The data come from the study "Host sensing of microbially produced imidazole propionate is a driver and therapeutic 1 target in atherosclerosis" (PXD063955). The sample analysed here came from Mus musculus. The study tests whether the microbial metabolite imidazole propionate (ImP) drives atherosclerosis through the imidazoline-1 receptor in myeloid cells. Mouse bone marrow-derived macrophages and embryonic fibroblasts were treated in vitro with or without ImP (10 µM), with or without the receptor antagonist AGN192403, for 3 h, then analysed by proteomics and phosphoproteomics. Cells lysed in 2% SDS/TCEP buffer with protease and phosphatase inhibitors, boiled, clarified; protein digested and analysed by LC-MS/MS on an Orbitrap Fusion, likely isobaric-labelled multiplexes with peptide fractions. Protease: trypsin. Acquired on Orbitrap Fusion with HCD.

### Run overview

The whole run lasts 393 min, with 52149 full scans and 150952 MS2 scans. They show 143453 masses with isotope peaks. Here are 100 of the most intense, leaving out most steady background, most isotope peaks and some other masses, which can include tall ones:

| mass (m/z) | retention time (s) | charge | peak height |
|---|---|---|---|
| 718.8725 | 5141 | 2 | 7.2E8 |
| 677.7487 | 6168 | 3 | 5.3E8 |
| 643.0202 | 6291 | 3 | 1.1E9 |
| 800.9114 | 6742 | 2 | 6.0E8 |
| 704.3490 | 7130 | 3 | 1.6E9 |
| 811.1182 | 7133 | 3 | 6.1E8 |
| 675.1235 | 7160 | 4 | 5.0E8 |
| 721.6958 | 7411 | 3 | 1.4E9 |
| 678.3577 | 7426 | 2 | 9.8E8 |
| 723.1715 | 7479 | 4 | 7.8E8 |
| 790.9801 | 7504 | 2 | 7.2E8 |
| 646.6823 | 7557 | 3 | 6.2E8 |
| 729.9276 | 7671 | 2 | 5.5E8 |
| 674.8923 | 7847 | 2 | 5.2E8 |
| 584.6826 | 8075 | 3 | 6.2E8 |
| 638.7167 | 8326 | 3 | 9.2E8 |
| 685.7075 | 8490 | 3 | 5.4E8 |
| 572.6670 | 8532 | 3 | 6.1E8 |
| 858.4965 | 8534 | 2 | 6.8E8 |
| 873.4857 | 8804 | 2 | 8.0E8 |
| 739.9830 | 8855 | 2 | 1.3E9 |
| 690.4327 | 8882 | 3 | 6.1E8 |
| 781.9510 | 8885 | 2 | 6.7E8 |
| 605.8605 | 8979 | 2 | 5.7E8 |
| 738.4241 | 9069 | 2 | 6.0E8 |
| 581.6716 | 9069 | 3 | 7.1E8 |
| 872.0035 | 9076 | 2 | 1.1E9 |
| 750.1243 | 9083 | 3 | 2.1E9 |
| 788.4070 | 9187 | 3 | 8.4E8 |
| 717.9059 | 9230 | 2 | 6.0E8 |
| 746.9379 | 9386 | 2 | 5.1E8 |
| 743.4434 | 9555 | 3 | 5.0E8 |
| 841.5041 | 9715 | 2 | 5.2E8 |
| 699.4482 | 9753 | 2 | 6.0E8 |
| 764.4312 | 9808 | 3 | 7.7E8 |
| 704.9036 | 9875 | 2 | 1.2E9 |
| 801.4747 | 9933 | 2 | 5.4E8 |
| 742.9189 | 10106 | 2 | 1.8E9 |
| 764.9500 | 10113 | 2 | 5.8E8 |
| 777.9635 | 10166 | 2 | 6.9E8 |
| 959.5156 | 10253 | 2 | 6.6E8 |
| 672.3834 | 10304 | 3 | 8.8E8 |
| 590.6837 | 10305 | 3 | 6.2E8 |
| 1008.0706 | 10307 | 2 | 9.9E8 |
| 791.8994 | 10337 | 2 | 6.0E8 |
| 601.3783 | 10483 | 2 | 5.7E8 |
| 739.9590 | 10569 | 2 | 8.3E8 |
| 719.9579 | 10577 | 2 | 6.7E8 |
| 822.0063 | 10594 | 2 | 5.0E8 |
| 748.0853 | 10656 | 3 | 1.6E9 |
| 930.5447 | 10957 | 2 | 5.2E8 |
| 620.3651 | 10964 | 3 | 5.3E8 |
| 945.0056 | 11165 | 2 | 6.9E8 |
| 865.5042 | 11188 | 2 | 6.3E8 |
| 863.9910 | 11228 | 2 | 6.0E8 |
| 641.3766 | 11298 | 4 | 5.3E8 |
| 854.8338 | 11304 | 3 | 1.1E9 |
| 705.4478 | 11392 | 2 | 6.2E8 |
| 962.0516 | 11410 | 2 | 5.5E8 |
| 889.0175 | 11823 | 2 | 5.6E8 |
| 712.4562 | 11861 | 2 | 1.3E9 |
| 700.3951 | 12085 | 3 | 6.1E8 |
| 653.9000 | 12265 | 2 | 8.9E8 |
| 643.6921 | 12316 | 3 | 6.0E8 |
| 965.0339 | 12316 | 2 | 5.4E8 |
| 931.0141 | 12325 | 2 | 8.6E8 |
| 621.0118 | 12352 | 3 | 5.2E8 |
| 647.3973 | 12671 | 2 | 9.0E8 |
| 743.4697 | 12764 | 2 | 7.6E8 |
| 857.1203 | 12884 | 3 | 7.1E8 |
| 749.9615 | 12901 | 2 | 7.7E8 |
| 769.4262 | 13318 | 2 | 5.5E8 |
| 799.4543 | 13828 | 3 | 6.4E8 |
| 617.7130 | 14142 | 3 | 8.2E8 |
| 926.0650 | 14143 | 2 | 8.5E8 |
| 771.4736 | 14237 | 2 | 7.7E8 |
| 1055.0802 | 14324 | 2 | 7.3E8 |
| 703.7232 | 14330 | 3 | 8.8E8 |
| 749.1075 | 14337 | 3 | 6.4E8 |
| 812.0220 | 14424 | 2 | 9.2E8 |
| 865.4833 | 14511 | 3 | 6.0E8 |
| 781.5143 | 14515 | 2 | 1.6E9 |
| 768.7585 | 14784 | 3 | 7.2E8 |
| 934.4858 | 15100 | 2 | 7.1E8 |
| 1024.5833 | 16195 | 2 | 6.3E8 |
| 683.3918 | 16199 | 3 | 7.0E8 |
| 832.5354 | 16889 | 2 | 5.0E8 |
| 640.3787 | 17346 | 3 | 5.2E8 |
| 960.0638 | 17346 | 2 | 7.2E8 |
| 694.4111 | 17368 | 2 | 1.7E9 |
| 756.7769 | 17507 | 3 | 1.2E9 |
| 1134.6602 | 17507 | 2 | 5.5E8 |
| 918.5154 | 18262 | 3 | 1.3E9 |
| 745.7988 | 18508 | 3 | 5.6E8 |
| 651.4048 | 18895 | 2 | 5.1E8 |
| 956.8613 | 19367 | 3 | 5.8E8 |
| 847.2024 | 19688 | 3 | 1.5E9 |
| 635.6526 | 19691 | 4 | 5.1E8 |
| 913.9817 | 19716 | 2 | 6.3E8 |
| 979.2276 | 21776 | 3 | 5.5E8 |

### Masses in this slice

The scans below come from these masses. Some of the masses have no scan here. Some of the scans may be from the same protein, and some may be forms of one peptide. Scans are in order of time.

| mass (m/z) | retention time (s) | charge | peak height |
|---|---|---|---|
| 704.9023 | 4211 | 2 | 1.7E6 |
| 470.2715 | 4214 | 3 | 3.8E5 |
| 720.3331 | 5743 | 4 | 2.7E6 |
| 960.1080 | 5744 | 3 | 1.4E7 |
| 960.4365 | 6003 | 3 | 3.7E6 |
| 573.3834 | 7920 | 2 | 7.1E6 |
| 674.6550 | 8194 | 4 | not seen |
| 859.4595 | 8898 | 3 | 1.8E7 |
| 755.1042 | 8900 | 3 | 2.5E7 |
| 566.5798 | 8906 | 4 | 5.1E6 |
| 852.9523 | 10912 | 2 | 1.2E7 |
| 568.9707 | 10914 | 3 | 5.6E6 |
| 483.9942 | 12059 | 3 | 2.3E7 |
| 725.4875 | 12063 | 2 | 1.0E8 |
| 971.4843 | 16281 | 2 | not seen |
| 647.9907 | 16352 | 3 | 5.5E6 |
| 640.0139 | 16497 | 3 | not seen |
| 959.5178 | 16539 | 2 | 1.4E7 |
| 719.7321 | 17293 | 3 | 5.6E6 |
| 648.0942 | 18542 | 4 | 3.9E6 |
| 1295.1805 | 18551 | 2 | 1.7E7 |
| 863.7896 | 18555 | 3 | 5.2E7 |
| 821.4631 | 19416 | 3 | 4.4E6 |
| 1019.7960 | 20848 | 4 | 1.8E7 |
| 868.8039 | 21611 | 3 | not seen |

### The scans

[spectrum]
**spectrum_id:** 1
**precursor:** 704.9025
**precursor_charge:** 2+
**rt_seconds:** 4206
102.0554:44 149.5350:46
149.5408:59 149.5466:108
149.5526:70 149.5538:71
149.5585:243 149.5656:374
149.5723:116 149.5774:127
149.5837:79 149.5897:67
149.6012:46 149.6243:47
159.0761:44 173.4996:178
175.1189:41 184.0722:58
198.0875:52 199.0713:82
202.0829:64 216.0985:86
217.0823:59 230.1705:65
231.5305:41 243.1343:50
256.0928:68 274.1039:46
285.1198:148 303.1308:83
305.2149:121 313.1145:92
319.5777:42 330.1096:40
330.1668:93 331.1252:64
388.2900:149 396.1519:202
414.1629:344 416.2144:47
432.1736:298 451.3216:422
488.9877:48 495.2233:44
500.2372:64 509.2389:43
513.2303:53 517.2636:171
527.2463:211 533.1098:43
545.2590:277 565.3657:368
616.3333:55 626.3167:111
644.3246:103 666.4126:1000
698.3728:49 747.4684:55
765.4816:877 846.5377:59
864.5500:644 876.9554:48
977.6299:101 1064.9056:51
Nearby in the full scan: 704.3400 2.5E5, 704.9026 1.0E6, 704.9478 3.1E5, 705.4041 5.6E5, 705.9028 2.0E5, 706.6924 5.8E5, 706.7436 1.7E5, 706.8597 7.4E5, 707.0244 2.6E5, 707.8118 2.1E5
Assigned peaks:
  451.3216 y1 +K[+304.2071]
  565.3657 y2 +N
  666.4126 y3 +T
  765.4816 y4 +V
  864.5500 y5 +V
  977.6299 y6 +I
  159.0761 b2 +TG
  216.0985 b3 +G
  303.1308 b4 +S
  432.1736 b5 +E
  545.2590 b6 +I
  644.3246 b7 +V
  747.4684 y4-H2O
  846.5377 y5-H2O
  198.0875 b3-H2O
  285.1198 b4-H2O
  414.1629 b5-H2O
  527.2463 b6-H2O
  626.3167 b7-H2O
  517.2636 a6
  616.3333 a7
  184.0722 GGS-H2O internal
  199.0713 SE-H2O internal
  202.0829 GGS internal
  217.0823 SE internal
  243.1343 EI internal
  256.0928 GSE-H2O internal
  274.1039 GSE internal
  330.1668 SEI internal
  331.1252 GGSE internal
  102.0554 immonium E
  305.2149 whole tag
Top hit: TGGSEIVVTNK[+304.2071]
Conf.: 0.99

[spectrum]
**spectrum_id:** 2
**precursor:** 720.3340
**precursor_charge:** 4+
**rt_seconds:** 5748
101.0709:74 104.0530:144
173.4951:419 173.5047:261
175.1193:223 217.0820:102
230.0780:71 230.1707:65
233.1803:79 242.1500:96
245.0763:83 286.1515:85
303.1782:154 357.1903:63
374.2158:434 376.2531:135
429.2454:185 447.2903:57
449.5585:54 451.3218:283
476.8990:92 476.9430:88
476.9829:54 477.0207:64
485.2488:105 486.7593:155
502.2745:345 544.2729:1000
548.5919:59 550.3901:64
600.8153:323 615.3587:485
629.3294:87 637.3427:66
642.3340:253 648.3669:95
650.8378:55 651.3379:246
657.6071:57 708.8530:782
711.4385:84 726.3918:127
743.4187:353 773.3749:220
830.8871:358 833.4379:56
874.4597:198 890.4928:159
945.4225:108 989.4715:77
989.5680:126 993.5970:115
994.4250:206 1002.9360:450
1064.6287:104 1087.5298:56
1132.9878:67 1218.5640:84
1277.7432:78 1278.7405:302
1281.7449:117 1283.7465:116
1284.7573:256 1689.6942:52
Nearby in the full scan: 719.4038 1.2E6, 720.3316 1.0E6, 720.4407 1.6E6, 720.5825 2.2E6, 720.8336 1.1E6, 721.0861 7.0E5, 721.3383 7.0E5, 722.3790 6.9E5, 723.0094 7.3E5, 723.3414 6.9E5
Assigned peaks:
  175.1193 y1 +R
  303.1782 y2 +Q
  374.2158 y3 +A
  502.2745 y4 +Q
  615.3587 y5 +L
  743.4187 y6 +Q
  874.4597 y7 +M
  1218.5640 y10 +NDD
  429.2454 b5^2+
  486.7593 b6^2+ +D
  1087.5298 b7 +D
  544.2729 b7^2+
  600.8153 b8^2+ +L
  651.3379 b9^2+ +T
  708.8530 b10^2+ +D
  773.3749 b11^2+ +E
  830.8871 b12^2+ +D
  945.4225 b14^2+ +ND
  1002.9360 b15^2+ +D
  286.1515 y2-NH3
  357.1903 y3-NH3
  485.2488 y4-NH3
  726.3918 y6-NH3
  642.3340 b9-H2O^2+
  994.4250 b15-NH3^2+
  217.0820 TD internal
  230.0780 DN internal
  242.1500 QL internal
  245.0763 DE internal
  101.0709 immonium Q
  104.0530 immonium M
Top hit: [+304.2071]-RPSPDDDLTDEDNDDMQLQAQR
Conf.: 0.99

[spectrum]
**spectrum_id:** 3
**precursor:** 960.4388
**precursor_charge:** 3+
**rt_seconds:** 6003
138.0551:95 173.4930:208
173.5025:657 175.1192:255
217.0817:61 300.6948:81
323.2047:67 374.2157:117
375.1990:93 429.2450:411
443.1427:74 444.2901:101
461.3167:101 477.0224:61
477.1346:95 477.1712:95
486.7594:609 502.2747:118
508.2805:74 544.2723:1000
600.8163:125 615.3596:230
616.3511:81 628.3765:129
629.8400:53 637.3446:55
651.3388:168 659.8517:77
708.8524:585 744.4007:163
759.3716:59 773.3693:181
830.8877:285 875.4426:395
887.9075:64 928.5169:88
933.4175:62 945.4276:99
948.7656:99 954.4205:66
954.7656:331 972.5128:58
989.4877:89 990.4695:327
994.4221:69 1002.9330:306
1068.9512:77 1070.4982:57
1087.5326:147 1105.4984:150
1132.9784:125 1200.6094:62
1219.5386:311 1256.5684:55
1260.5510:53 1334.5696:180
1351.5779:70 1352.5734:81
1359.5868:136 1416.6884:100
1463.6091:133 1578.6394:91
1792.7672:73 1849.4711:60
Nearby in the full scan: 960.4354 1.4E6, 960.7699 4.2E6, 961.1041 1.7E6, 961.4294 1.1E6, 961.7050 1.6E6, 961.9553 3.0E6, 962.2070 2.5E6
Compared with scan 2, this peptide measures about 0.99 Da heavier. Recurring here: scan 2's b11^2+, b12^2+, b14^2+, b15^2+, y1, y3, y4 and y5. Shifted by that mass: scan 2's y6 to 744.4007, y7 to 875.4426, y10 to 1219.5386.
Assigned peaks:
  175.1192 y1 +R
  374.2157 y3 +AQ
  502.2747 y4 +Q
  615.3596 y5 +L
  744.4007 y6 +Q[+0.9840]
  875.4426 y7 +M
  990.4695 y8 +D
  1105.4984 y9 +D
  1219.5386 y10 +N
  1334.5696 y11 +D
  1463.6091 y12 +E
  1578.6394 y13 +D
  1792.7672 y15 +LT
  461.3167 b1 +[+304.2071]-R
  323.2047 b3^2+ +PS
  429.2450 b5^2+ +PD
  972.5128 b6 +D
  486.7594 b6^2+
  1087.5326 b7 +D
  544.2723 b7^2+
  600.8163 b8^2+ +L
  651.3388 b9^2+ +T
  1416.6884 b10 +D
  708.8524 b10^2+
  773.3693 b11^2+ +E
  830.8877 b12^2+ +D
  887.9075 b13^2+ +N
  945.4276 b14^2+ +D
  1002.9330 b15^2+ +D
  1132.9784 b17^2+ +MQ[+0.9840]
  628.3765 b3-NH3
  994.4221 b15-NH3^2+
  954.7656 precursor-NH3^3+
  217.0817 TD internal
  443.1427 PDDD internal
Top hit: [+304.2071]-RPSPDDDLTDEDNDDMQ[+0.9840]LQAQR
Conf.: 0.99

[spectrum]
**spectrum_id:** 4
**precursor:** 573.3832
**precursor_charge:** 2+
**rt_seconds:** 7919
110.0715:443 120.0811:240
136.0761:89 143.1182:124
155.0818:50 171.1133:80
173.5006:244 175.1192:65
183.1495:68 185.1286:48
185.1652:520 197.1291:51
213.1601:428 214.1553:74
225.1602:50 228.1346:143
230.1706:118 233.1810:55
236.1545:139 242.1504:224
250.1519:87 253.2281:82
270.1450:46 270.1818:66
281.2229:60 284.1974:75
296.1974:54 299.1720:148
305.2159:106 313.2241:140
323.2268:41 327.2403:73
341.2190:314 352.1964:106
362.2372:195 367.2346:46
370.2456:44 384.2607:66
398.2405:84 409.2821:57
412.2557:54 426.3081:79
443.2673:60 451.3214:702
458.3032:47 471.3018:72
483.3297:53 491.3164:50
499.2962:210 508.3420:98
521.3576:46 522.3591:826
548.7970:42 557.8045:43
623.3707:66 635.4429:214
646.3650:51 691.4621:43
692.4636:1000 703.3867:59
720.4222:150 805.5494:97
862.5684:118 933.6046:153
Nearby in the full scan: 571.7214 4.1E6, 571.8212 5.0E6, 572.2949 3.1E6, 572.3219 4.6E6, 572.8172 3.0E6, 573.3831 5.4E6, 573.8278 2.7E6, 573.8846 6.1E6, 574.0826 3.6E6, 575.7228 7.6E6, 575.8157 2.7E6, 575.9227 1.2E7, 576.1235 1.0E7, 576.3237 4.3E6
Assigned peaks:
  451.3214 y1 +K[+304.2071]
  522.3591 y2 +A
  635.4429 y3 +L
  692.4636 y4 +G
  805.5494 y5 +I
  862.5684 y6 +G
  933.6046 y7 +A
  213.1601 b2 +VI
  284.1974 b3 +A
  341.2190 b4 +G
  185.1652 a2
  313.2241 a4
  143.1182 GI-CO internal
  171.1133 GI internal
  185.1286 IA internal
  228.1346 GIG internal
  242.1504 IAG internal
  299.1720 AGIG internal
  305.2159 whole tag
Top hit: VIAGIGLAK[+304.2071]
Conf.: 0.99

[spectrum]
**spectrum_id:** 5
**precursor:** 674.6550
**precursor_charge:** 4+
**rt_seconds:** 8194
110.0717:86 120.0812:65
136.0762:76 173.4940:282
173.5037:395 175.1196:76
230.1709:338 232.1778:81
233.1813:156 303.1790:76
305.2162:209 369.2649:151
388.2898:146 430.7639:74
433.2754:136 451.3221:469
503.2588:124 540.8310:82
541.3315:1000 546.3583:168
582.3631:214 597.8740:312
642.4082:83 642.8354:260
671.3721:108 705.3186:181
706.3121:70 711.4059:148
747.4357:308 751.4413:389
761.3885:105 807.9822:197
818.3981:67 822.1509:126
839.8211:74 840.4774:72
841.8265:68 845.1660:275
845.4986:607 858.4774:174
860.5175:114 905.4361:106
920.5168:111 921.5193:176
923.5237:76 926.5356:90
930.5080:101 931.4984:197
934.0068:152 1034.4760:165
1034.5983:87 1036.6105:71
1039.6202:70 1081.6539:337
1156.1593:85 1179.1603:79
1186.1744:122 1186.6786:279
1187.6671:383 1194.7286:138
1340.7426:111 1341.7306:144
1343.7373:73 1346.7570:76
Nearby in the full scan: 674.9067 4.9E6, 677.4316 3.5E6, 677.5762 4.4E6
Assigned peaks:
  451.3221 y1 +K[+304.2071]
  582.3631 y2 +M
  711.4059 y3 +E
  858.4774 y4 +F
  751.4413 y7^2+ +PNK[+304.2071]
  807.9822 y8^2+ +I
  369.2649 b1^2+ +[+304.2071]-K[+304.2071]
  1081.6539 b4 +QTD
  541.3315 b4^2+
  1194.7286 b5 +I
  597.8740 b5^2+
  920.5168 PNK[+304.2071]FE internal
  120.0812 immonium F
  305.2162 whole tag
Top hit: [+304.2071]-K[+304.2071]QTDIPNK[+304.2071]FEMK[+304.2071]
Conf.: 0.99

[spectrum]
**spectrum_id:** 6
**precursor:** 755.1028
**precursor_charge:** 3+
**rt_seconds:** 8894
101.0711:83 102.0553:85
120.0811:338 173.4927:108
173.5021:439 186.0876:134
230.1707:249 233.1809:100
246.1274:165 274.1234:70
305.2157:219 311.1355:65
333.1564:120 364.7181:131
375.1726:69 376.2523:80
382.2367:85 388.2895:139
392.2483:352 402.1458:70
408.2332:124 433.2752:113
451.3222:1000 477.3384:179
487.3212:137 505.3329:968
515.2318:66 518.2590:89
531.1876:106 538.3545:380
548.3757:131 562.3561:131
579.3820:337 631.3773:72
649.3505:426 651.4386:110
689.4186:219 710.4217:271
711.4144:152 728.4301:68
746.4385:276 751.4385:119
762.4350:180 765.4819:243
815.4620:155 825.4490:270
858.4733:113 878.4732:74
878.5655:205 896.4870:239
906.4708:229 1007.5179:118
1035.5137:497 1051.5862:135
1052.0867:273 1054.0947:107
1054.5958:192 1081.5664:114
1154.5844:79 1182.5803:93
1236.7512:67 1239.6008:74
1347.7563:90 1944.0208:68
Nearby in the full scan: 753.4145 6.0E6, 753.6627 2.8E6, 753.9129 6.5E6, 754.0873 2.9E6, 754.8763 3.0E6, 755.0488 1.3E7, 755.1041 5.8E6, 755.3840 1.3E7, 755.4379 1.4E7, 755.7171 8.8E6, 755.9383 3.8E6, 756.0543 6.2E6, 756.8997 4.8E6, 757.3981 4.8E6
Compared with scan 5, the neutral mass is about 432.30 Da lighter. Recurring here: that scan's y1, y4 and y7^2+. Shifted by that mass: scan 5's b4 to 649.3505 (b3 here), b5 to 762.4350 (b4 here).
Assigned peaks:
  451.3222 y1 +K[+304.2071]
  858.4733 y4 +FEM
  751.4385 y7^2+ +PNK[+304.2071]
  433.2752 b1 +[+304.2071]-Q
  649.3505 b3 +TD
  762.4350 b4 +I
  101.0711 immonium Q
  102.0553 immonium E
  120.0811 immonium F
  305.2157 whole tag
Top hit: [+304.2071]-QTDIPNK[+304.2071]FEMK[+304.2071]
Conf.: 0.98

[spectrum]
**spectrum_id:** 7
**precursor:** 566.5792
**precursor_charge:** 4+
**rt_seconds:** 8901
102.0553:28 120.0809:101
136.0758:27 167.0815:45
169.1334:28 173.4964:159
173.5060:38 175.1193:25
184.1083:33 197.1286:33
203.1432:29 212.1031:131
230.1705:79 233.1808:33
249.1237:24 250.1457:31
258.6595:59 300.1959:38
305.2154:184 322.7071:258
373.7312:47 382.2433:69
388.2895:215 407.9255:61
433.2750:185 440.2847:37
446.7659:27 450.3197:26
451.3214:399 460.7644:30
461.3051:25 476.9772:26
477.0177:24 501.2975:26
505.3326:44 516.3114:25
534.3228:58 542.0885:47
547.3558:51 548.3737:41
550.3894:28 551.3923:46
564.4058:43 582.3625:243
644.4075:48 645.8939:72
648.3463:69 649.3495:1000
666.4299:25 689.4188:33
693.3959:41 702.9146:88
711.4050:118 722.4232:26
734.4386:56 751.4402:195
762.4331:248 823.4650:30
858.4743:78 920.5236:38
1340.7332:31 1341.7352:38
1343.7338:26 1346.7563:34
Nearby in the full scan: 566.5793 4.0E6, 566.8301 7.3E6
Same neutral mass as scan 6, in a different charge state and at about the same time. The peaks in common include scan 6's b1, b3, b4, y1, y4 and y7^2+.
Assigned peaks:
  451.3214 y1 +K[+304.2071]
  582.3625 y2 +M
  711.4050 y3 +E
  858.4743 y4 +F
  645.8939 y5^2+ +K[+304.2071]
  702.9146 y6^2+ +N
  751.4402 y7^2+ +P
  501.2975 y7^3+
  433.2750 b1 +[+304.2071]-Q
  534.3228 b2 +T
  649.3495 b3 +D
  762.4331 b4 +I
  693.3959 y3-H2O
  516.3114 b2-H2O
  734.4386 a4
  184.1083 PN-CO internal
  212.1031 PN internal
  547.3558 NK[+304.2071] internal
  644.4075 PNK[+304.2071] internal
  823.4650 NK[+304.2071]FE internal
  920.5236 PNK[+304.2071]FE internal
  102.0553 immonium E
  120.0809 immonium F
  305.2154 whole tag
Top hit: [+304.2071]-QTDIPNK[+304.2071]FEMK[+304.2071]
Conf.: 0.99

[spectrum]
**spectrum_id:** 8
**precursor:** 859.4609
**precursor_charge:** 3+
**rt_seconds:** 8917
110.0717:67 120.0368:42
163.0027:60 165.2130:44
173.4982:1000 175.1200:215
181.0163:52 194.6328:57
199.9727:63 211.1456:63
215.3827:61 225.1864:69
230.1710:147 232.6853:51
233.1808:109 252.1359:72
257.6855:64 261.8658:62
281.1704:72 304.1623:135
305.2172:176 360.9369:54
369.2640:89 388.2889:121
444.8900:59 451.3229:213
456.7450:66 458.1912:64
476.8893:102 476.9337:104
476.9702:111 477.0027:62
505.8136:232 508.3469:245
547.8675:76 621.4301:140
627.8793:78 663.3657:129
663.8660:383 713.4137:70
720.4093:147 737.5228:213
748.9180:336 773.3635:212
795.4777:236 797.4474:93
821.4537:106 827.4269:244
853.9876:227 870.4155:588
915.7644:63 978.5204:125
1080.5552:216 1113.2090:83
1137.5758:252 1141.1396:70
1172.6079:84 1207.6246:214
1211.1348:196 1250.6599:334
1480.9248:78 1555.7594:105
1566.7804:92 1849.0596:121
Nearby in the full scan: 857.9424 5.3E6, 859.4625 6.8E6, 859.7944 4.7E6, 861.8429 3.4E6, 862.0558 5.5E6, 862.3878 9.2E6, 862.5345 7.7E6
Assigned peaks:
  175.1200 y1 +R
  304.1623 y2 +E
  773.3635 y6
  870.4155 y7 +P
  1080.5552 y9 +PL
  1137.5758 y10 +G
  1250.6599 y11 +L
  505.8136 b4^2+
  663.8660 b7^2+ +SND
  720.4093 b8^2+ +L
  748.9180 b9^2+ +G
  797.4474 b10^2+ +P
  853.9876 b11^2+ +L
  252.1359 PPG internal
  305.2172 whole tag
Top hit: [+304.2071]-GK[+304.2071]TDSNDLGPLPPGWEER
Conf.: 0.90
Could also be: [+304.2071]-K[+304.2071]GTDSNDLGPLPPGWEER, probability 0.10

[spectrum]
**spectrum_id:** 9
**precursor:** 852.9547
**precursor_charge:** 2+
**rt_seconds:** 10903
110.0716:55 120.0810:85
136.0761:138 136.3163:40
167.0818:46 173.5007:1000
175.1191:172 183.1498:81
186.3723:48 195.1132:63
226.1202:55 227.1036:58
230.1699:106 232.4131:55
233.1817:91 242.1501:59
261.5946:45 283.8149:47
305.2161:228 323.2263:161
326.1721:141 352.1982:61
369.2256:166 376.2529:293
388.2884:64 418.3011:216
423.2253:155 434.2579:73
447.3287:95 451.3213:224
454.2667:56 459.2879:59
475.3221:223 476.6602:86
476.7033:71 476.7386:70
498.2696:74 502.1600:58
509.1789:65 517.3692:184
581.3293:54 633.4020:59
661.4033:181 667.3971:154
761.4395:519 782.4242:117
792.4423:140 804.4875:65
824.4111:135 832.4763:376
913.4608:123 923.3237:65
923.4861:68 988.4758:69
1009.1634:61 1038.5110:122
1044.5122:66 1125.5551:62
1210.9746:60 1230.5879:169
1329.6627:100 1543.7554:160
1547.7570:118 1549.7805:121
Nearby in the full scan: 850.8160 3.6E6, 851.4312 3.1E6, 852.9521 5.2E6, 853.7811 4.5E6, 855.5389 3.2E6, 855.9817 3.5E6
Assigned peaks:
  451.3213 y1 +K[+304.2071]
  667.3971 y3 +SE
  782.4242 y4 +D
  913.4608 y5 +M
  1044.5122 y6 +M
  1230.5879 y7 +W
  1329.6627 y8 +V
  376.2529 b1 +[+304.2071]-A
  475.3221 b2 +V
  661.4033 b3 +W
  792.4423 b4 +M
  923.4861 b5 +M
  1038.5110 b6 +D
  447.3287 a2
  633.4020 a3
  305.2161 whole tag
Top hit: [+304.2071]-AVWMMDSEK[+304.2071]
Conf.: 0.99

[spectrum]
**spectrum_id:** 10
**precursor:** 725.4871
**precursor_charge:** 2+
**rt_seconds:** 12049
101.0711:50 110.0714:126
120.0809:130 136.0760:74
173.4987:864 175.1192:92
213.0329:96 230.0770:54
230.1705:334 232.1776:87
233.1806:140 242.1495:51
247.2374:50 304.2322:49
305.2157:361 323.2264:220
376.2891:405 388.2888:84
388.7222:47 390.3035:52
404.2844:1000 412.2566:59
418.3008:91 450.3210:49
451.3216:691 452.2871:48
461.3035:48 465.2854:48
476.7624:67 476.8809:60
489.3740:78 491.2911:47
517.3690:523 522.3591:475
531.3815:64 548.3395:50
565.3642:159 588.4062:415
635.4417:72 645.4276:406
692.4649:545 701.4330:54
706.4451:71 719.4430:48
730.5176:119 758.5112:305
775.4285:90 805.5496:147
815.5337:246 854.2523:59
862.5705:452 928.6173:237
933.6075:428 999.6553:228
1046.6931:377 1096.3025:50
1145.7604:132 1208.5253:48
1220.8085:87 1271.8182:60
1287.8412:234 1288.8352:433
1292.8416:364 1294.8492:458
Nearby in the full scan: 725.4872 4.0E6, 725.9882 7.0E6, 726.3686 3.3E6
Relative to scan 4, this peptide measures about 304.21 Da heavier. The peaks in common include scan 4's y1, y2, y3, y4, y5, y6 and y7. Shifted by that mass: scan 4's b2 to 517.3690, b3 to 588.4062, b4 to 645.4276.
Assigned peaks:
  451.3216 y1 +K[+304.2071]
  522.3591 y2 +A
  635.4417 y3 +L
  692.4649 y4 +G
  805.5496 y5 +I
  862.5705 y6 +G
  933.6075 y7 +A
  1046.6931 y8 +I
  404.2844 b1 +[+304.2071]-V
  517.3690 b2 +I
  588.4062 b3 +A
  645.4276 b4 +G
  758.5112 b5 +I
  815.5337 b6 +G
  928.6173 b7 +L
  999.6553 b8 +A
  376.2891 a1
  489.3740 a2
  730.5176 a5
  242.1495 IAG internal
  305.2157 whole tag
Top hit: [+304.2071]-VIAGIGLAK[+304.2071]
Conf.: 0.99

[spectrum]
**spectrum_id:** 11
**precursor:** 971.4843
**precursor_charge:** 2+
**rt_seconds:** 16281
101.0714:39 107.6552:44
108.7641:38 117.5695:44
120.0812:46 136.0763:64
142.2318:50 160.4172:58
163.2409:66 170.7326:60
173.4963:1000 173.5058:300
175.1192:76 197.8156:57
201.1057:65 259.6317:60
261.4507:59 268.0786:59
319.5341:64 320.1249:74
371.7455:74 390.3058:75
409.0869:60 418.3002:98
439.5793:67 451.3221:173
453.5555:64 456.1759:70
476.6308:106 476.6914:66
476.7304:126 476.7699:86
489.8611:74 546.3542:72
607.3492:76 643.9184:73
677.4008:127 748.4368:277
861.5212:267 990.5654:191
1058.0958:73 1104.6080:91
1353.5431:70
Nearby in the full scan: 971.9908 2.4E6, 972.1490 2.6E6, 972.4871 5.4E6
Assigned peaks:
  418.3002 b1 +[+304.2071]-L
  546.3542 b2 +Q
  677.4008 b3 +M
  748.4368 b4 +A
  861.5212 b5 +I
  990.5654 b6 +E
  1104.6080 b7 +N
  390.3058 a1
  320.1249 GFD internal
  101.0714 immonium Q
  120.0812 immonium F
Top hit: [+304.2071]-LQMAIENTQGFDGVD
Conf.: 0.99

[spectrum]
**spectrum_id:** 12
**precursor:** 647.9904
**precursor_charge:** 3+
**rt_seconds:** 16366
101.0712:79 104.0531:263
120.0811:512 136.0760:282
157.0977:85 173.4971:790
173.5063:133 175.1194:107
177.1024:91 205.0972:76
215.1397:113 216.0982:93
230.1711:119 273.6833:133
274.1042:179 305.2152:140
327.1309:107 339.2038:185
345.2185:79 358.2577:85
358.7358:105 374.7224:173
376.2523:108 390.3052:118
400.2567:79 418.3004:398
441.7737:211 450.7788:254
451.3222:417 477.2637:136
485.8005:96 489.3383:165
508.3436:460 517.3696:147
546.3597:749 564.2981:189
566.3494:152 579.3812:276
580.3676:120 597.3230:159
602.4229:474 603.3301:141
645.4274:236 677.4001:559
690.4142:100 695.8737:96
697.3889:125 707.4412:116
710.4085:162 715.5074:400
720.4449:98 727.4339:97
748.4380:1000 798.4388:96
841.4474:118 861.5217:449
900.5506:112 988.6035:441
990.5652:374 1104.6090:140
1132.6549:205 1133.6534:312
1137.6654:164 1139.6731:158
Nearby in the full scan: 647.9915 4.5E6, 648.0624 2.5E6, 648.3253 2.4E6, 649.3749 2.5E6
The same neutral mass as scan 11, at another charge. The peaks in common include that scan's b1, b2, b3, b4, b5, b6 and b7.
Assigned peaks:
  418.3004 b1 +[+304.2071]-L
  546.3597 b2 +Q
  677.4001 b3 +M
  748.4380 b4 +A
  861.5217 b5 +I
  990.5652 b6 +E
  1104.6090 b7 +N
  390.3052 a1
  720.4449 a4
  101.0712 immonium Q
  104.0531 immonium M
  120.0811 immonium F
  305.2152 whole tag
Top hit: [+304.2071]-LQMAIENTQGFDGVD
Conf.: 0.99

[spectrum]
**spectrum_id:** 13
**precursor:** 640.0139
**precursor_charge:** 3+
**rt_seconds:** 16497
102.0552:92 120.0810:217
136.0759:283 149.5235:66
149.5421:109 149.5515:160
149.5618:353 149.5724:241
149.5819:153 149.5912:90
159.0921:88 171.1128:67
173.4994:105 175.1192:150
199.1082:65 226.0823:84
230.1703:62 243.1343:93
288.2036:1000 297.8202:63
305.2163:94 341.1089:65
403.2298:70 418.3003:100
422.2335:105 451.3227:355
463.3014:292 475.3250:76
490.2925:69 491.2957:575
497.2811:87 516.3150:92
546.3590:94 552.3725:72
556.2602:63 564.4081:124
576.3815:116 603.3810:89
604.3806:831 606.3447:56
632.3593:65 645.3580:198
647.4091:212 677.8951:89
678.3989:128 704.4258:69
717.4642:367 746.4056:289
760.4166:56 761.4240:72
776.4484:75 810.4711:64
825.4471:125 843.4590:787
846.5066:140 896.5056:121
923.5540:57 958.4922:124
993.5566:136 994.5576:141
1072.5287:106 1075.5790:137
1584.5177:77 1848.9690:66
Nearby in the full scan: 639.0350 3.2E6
Assigned peaks:
  175.1192 y1 +R
  288.2036 y2 +L
  403.2298 y3 +D
  516.3150 y4 +L
  645.3580 y5 +E
  746.4056 y6 +T
  843.4590 y7 +P
  422.2335 y7^2+
  958.4922 y8 +D
  1072.5287 y9 +N
  491.2957 b1 +[+304.2071]-W
  604.3806 b2 +I
  717.4642 b3 +L
  846.5066 b4 +E
  1075.5790 b6 +ND
  825.4471 y7-H2O
  463.3014 a1
  576.3815 a2
  171.1128 PT-CO internal
  199.1082 PT internal
  243.1343 LE internal
  556.2602 PTELD internal
  102.0552 immonium E
  159.0921 immonium W
  305.2163 whole tag
Top hit: [+304.2071]-WILENDPTELDLR
Conf.: 0.99

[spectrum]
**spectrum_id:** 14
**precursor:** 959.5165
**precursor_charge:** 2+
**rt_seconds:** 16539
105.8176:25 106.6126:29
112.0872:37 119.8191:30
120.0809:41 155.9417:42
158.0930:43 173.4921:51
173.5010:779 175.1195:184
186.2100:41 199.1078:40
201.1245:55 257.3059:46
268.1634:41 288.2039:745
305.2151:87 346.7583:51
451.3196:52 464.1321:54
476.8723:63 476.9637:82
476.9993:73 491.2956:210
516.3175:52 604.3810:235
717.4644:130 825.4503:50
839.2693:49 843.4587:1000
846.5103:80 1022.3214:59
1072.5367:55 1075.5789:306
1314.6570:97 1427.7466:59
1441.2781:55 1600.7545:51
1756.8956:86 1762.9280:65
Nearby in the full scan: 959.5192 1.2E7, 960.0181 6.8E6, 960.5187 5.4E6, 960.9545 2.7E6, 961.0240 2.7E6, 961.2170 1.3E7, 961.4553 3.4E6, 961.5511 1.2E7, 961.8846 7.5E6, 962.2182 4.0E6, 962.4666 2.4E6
The same neutral mass as scan 13, in a different charge state. Recurring here: that scan's b3, b4, b6, y1, y2, y4, y7 and y9.
Assigned peaks:
  175.1195 y1 +R
  288.2039 y2 +L
  516.3175 y4 +LD
  843.4587 y7 +PTE
  1072.5367 y9 +ND
  1314.6570 y11 +LE
  1427.7466 y12 +I
  491.2956 b1 +[+304.2071]-W
  604.3810 b2 +I
  717.4644 b3 +L
  846.5103 b4 +E
  1075.5789 b6 +ND
  158.0930 y1-NH3
  825.4503 y7-H2O
  199.1078 PT internal
  112.0872 immonium R-NH3
  305.2151 whole tag
Top hit: [+304.2071]-WILENDPTELDLR
Conf.: 0.99

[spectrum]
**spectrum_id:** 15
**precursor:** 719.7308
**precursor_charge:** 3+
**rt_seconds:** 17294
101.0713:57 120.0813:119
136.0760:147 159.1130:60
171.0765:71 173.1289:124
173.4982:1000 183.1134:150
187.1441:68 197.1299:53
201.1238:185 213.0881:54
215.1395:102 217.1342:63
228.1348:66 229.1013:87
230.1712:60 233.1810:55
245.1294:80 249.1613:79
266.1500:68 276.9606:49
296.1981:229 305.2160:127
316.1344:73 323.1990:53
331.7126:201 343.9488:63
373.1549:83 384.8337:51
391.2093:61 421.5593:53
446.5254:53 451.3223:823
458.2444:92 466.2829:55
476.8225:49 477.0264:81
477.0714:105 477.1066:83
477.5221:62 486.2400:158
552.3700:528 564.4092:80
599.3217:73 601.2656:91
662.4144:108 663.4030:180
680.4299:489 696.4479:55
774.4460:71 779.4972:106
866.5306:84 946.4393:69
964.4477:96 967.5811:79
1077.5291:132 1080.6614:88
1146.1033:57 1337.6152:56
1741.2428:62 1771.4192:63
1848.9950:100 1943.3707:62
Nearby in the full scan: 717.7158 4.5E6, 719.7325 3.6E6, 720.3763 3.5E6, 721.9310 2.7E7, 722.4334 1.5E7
Assigned peaks:
  451.3223 y1 +K[+304.2071]
  552.3700 y2 +T
  680.4299 y3 +Q
  779.4972 y4 +V
  866.5306 y5 +S
  967.5811 y6 +T
  1080.6614 y7 +L
  201.1238 b2 +VT
  964.4477 b9
  1077.5291 b10 +I
  662.4144 y3-H2O
  663.4030 y3-NH3
  331.7126 y3-H2O^2+
  774.4460 y12-H2O^2+
  183.1134 b2-H2O
  296.1981 b3-H2O
  946.4393 b9-H2O
  173.1289 a2
  187.1441 TL-CO internal
  197.1299 TL-H2O internal
  213.0881 DP internal
  215.1395 TL internal
  228.1348 VQ internal
  229.1013 PM internal
  316.1344 PMS internal
  373.1549 PMSG internal
  486.2400 PMSGI internal
  599.3217 PMSGIL internal
  101.0713 immonium Q
  136.0760 immonium Y
  305.2160 whole tag
Top hit: VTLYDPMSGILTSVQTK[+304.2071]
Conf.: 0.99

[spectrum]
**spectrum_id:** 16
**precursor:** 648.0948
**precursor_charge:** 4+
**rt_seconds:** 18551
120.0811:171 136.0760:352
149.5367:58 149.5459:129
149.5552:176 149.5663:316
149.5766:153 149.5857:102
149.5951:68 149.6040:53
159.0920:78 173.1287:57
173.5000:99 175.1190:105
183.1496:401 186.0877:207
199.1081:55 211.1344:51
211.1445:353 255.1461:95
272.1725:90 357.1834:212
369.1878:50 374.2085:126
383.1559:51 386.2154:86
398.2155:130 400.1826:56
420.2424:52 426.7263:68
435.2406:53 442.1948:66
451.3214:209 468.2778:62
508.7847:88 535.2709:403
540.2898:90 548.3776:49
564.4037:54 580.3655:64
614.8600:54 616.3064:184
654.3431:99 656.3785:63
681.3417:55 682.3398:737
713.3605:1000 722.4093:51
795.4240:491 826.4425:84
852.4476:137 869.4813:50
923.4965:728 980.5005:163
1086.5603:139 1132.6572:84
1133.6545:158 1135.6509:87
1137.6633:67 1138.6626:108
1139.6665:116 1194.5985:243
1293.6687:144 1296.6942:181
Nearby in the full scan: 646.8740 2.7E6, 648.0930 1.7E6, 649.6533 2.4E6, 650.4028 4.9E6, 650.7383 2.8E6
Assigned peaks:
  175.1190 y1 +R
  272.1725 y2 +P
  386.2154 y3 +N
  616.3064 y5 +TE
  713.3605 y6 +P
  357.1834 y6^2+
  826.4425 y7 +L
  923.4965 y8 +P
  1086.5603 y9 +Y
  1296.6942 y11 +PL
  420.2424 b1 +[+304.2071]-D
  535.2709 b2 +D
  682.3398 b3 +F
  795.4240 b4 +L
  852.4476 b5 +G
  980.5005 b6 +Q
  1194.5985 b8 +VD
  1293.6687 b9 +V
  255.1461 y2-NH3
  369.1878 y3-NH3
  654.3431 a3
  183.1496 PL-CO internal
  186.0877 GQ internal
  199.1081 PT internal
  211.1445 PL internal
  374.2085 PLY internal
  400.1826 GQVD internal
  442.1948 PTEN internal
  120.0811 immonium F
  136.0760 immonium Y
Top hit: [+304.2071]-DDFLGQVDVPLYPLPTENPR
Conf.: 0.99

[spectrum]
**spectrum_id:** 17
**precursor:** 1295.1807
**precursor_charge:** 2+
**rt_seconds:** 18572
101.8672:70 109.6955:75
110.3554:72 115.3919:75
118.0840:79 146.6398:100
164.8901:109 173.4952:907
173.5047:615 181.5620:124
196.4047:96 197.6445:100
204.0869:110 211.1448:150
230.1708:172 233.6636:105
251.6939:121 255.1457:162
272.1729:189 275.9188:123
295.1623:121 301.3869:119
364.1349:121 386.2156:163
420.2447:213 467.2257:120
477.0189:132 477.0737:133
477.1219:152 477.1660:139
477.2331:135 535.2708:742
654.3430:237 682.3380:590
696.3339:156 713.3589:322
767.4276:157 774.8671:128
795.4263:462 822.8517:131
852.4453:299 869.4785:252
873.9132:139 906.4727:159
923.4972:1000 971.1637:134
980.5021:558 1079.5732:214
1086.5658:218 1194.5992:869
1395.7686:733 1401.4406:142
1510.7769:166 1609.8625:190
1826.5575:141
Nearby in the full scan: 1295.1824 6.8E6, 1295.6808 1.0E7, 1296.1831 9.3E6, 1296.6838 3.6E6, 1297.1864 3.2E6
The same neutral mass as scan 16, at another charge and at about the same time. Shared peaks include scan 16's b5, b6, b8, y2, y3, y6, y8 and y9.
Assigned peaks:
  272.1729 y2 +PR
  386.2156 y3 +N
  713.3589 y6 +PTE
  923.4972 y8 +PL
  1086.5658 y9 +Y
  1395.7686 y12 +VPL
  1609.8625 y14 +VD
  420.2447 b1 +[+304.2071]-D
  535.2708 b2 +D
  682.3380 b3 +F
  795.4263 b4 +L
  852.4453 b5 +G
  980.5021 b6 +Q
  1079.5732 b7 +V
  1194.5992 b8 +D
  255.1457 y2-NH3
  696.3339 y6-NH3
  906.4727 y8-NH3
  654.3430 a3
  767.4276 a4
  211.1448 PL internal
Top hit: [+304.2071]-DDFLGQVDVPLYPLPTENPR
Conf.: 0.98

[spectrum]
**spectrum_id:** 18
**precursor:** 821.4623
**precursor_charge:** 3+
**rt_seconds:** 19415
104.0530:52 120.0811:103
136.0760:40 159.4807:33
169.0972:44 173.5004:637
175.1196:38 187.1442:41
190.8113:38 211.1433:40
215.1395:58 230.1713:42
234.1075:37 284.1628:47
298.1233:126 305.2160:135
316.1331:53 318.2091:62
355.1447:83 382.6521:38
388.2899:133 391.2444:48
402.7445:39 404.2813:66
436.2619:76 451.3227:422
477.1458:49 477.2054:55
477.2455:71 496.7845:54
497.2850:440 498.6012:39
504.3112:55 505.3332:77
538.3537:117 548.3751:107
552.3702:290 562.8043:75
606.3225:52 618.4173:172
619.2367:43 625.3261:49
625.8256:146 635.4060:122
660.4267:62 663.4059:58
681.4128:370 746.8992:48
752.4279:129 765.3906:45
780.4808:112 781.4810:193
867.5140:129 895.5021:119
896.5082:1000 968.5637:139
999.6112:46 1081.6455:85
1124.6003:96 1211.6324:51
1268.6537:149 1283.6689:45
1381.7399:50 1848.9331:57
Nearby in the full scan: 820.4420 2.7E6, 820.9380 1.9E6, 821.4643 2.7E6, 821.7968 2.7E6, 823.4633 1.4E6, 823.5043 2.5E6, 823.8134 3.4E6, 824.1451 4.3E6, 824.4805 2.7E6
Assigned peaks:
  451.3227 y1 +K[+304.2071]
  552.3702 y2 +T
  681.4128 y3 +Q[+0.9840]
  780.4808 y4 +V
  867.5140 y5 +S
  968.5637 y6 +T
  1081.6455 y7 +L
  404.2813 b1 +[+304.2071]-V
  505.3332 b2 +T
  618.4173 b3 +L
  781.4810 b4 +Y
  896.5082 b5 +D
  1124.6003 b7 +PM
  1211.6324 b8 +S
  1268.6537 b9 +G
  1381.7399 b10 +I
  663.4059 y3-H2O
  187.1442 TL-CO internal
  215.1395 TL internal
  298.1233 PMS-H2O internal
  316.1331 PMS internal
  104.0530 immonium M
  136.0760 immonium Y
  305.2160 whole tag
Top hit: [+304.2071]-VTLYDPMSGILTSVQ[+0.9840]TK[+304.2071]
Conf.: 0.99

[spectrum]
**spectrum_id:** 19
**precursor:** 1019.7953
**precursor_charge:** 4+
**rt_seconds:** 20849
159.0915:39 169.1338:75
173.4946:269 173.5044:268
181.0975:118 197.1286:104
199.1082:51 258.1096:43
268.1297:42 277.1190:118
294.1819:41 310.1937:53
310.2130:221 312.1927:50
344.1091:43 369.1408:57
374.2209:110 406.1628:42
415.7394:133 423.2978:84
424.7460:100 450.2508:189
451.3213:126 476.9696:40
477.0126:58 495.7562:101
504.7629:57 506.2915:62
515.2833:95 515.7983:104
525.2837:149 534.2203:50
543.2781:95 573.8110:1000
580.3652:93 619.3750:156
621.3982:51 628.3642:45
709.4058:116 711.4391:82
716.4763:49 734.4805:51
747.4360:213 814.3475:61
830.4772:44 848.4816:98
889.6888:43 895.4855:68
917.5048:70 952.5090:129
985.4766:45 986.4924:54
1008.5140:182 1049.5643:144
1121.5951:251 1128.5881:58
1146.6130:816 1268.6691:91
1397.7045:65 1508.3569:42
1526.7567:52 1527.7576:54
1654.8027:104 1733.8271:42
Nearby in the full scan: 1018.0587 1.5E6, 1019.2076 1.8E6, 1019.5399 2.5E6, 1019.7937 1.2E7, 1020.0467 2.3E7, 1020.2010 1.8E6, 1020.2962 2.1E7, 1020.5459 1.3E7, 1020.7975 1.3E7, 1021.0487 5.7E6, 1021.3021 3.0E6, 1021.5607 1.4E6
Assigned peaks:
  451.3213 y1 +K[+304.2071]
  580.3652 y2 +E
  709.4058 y3 +E
  895.4855 y4 +W
  952.5090 y5 +G
  1049.5643 y6 +P
  525.2837 y6^2+
  1146.6130 y7 +P
  573.8110 y7^2+
  506.2915 b3 +[+304.2071]-GGS
  619.3750 b4 +L
  747.4360 b5 +Q
  848.4816 b6 +T
  1008.5140 b7 +C[+57.0215]
  1121.5951 b8 +I
  1268.6691 b9 +F
  1397.7045 b10 +E
  1526.7567 b11 +E
  1654.8027 b12 +Q
  830.4772 b6-H2O
  169.1338 PV-CO internal
  181.0975 PT-H2O internal
  197.1286 PV internal
  199.1082 PT internal
  258.1096 EQ internal
  277.1190 FE internal
  294.1819 PTL-H2O internal
  310.2130 LPV internal
  312.1927 PTL internal
  406.1628 FEE internal
  423.2978 LPVL internal
  534.2203 FEEQ internal
  543.2781 PTSSGL internal
  621.3982 PTLPVL internal
  159.0915 immonium W
  1527.7576 b11 13C
Top hit: [+304.2071]-GGSLQTC[+57.0215]IFEEQPTLPVLLPTSSGLPPGWEEK[+304.2071]
Conf.: 0.99

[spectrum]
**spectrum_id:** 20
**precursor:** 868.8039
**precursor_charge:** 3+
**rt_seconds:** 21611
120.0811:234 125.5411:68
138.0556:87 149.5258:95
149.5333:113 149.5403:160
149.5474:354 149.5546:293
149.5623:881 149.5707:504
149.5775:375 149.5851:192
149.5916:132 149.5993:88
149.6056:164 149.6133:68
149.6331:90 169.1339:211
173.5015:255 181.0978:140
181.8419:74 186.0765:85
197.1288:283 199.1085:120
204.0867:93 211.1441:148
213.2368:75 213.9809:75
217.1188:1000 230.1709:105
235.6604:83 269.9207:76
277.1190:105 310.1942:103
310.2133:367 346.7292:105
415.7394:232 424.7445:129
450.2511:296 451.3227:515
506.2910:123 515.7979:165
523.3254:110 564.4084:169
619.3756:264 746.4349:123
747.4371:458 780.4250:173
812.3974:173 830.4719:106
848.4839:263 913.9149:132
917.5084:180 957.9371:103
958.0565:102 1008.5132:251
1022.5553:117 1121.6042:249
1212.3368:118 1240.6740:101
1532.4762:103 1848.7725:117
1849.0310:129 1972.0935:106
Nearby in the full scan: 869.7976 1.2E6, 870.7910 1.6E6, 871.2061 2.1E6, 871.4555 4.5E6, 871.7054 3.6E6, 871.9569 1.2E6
Compared with scan 19, this peptide measures about 1471.76 Da lighter. Shared peaks include scan 19's b3, b4, b5, b6, b7 and b8.
Assigned peaks:
  217.1188 y2 +PT
  506.2910 b3 +[+304.2071]-GGS
  619.3756 b4 +L
  747.4371 b5 +Q
  848.4839 b6 +T
  1008.5132 b7 +C[+57.0215]
  1121.6042 b8 +I
  199.1085 y2-H2O
  830.4719 b6-H2O
  310.2133 LPV internal
  120.0811 immonium F
Top hit: [+304.2071]-GGSLQTC[+57.0215]IFEEQPTLPVLLPT
Conf.: 0.90

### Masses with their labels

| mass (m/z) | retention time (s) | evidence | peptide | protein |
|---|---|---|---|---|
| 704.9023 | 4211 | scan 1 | TGGSEIVVTNK[+304.2071] | Nedd4 |
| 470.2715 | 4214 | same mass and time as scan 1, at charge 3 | TGGSEIVVTNK[+304.2071] | Nedd4 |
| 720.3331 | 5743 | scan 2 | [+304.2071]-RPSPDDDLTDEDNDDMQLQAQR | Nedd4 |
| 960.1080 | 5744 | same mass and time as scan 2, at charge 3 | [+304.2071]-RPSPDDDLTDEDNDDMQLQAQR | Nedd4 |
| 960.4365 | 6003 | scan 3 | [+304.2071]-RPSPDDDLTDEDNDDMQ[+0.9840]LQAQR | Nedd4 |
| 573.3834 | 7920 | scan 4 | VIAGIGLAK[+304.2071] | Nedd4 |
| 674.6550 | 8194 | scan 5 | [+304.2071]-K[+304.2071]QTDIPNK[+304.2071]FEMK[+304.2071] | Nedd4 |
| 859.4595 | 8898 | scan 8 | [+304.2071]-GK[+304.2071]TDSNDLGPLPPGWEER | Nedd4 |
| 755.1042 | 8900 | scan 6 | [+304.2071]-QTDIPNK[+304.2071]FEMK[+304.2071] | Nedd4 |
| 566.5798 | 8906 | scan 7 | [+304.2071]-QTDIPNK[+304.2071]FEMK[+304.2071] | Nedd4 |
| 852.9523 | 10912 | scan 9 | [+304.2071]-AVWMMDSEK[+304.2071] | Nedd4 |
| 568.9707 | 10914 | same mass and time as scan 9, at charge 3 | [+304.2071]-AVWMMDSEK[+304.2071] | Nedd4 |
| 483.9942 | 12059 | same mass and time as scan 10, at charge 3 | [+304.2071]-VIAGIGLAK[+304.2071] | Nedd4 |
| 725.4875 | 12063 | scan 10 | [+304.2071]-VIAGIGLAK[+304.2071] | Nedd4 |
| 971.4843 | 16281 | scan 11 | [+304.2071]-LQMAIENTQGFDGVD | Nedd4 |
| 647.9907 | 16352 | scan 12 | [+304.2071]-LQMAIENTQGFDGVD | Nedd4 |
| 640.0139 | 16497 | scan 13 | [+304.2071]-WILENDPTELDLR | Nedd4 |
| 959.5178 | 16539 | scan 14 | [+304.2071]-WILENDPTELDLR | Nedd4 |
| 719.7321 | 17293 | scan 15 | VTLYDPMSGILTSVQTK[+304.2071] | Nedd4 |
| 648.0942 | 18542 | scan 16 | [+304.2071]-DDFLGQVDVPLYPLPTENPR | Nedd4 |
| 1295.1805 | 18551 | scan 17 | [+304.2071]-DDFLGQVDVPLYPLPTENPR | Nedd4 |
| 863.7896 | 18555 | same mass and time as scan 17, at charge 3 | [+304.2071]-DDFLGQVDVPLYPLPTENPR | Nedd4 |
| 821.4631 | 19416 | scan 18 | [+304.2071]-VTLYDPMSGILTSVQ[+0.9840]TK[+304.2071] | Nedd4 |
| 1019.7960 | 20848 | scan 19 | [+304.2071]-GGSLQTC[+57.0215]IFEEQPTLPVLLPTSSGLPPGWEEK[+304.2071] | Nedd4 |
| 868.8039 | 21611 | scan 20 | [+304.2071]-GGSLQTC[+57.0215]IFEEQPTLPVLLPT | Nedd4 |

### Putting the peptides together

- Scans 1, 2, 3, 4, 5, 6, 7, 8, 9, 10, 11, 12, 13, 14, 15, 16, 17, 18, 19 and 20: 13 peptides of E3 ubiquitin-protein ligase NEDD4 (Nedd4, P46935). These scans cover residues 84-92, 105-121, 159-178, 279-300, 383-414, 452-469, 522-533, 674-686, 704-714, 798-806 and 873-887 of its 887 residues.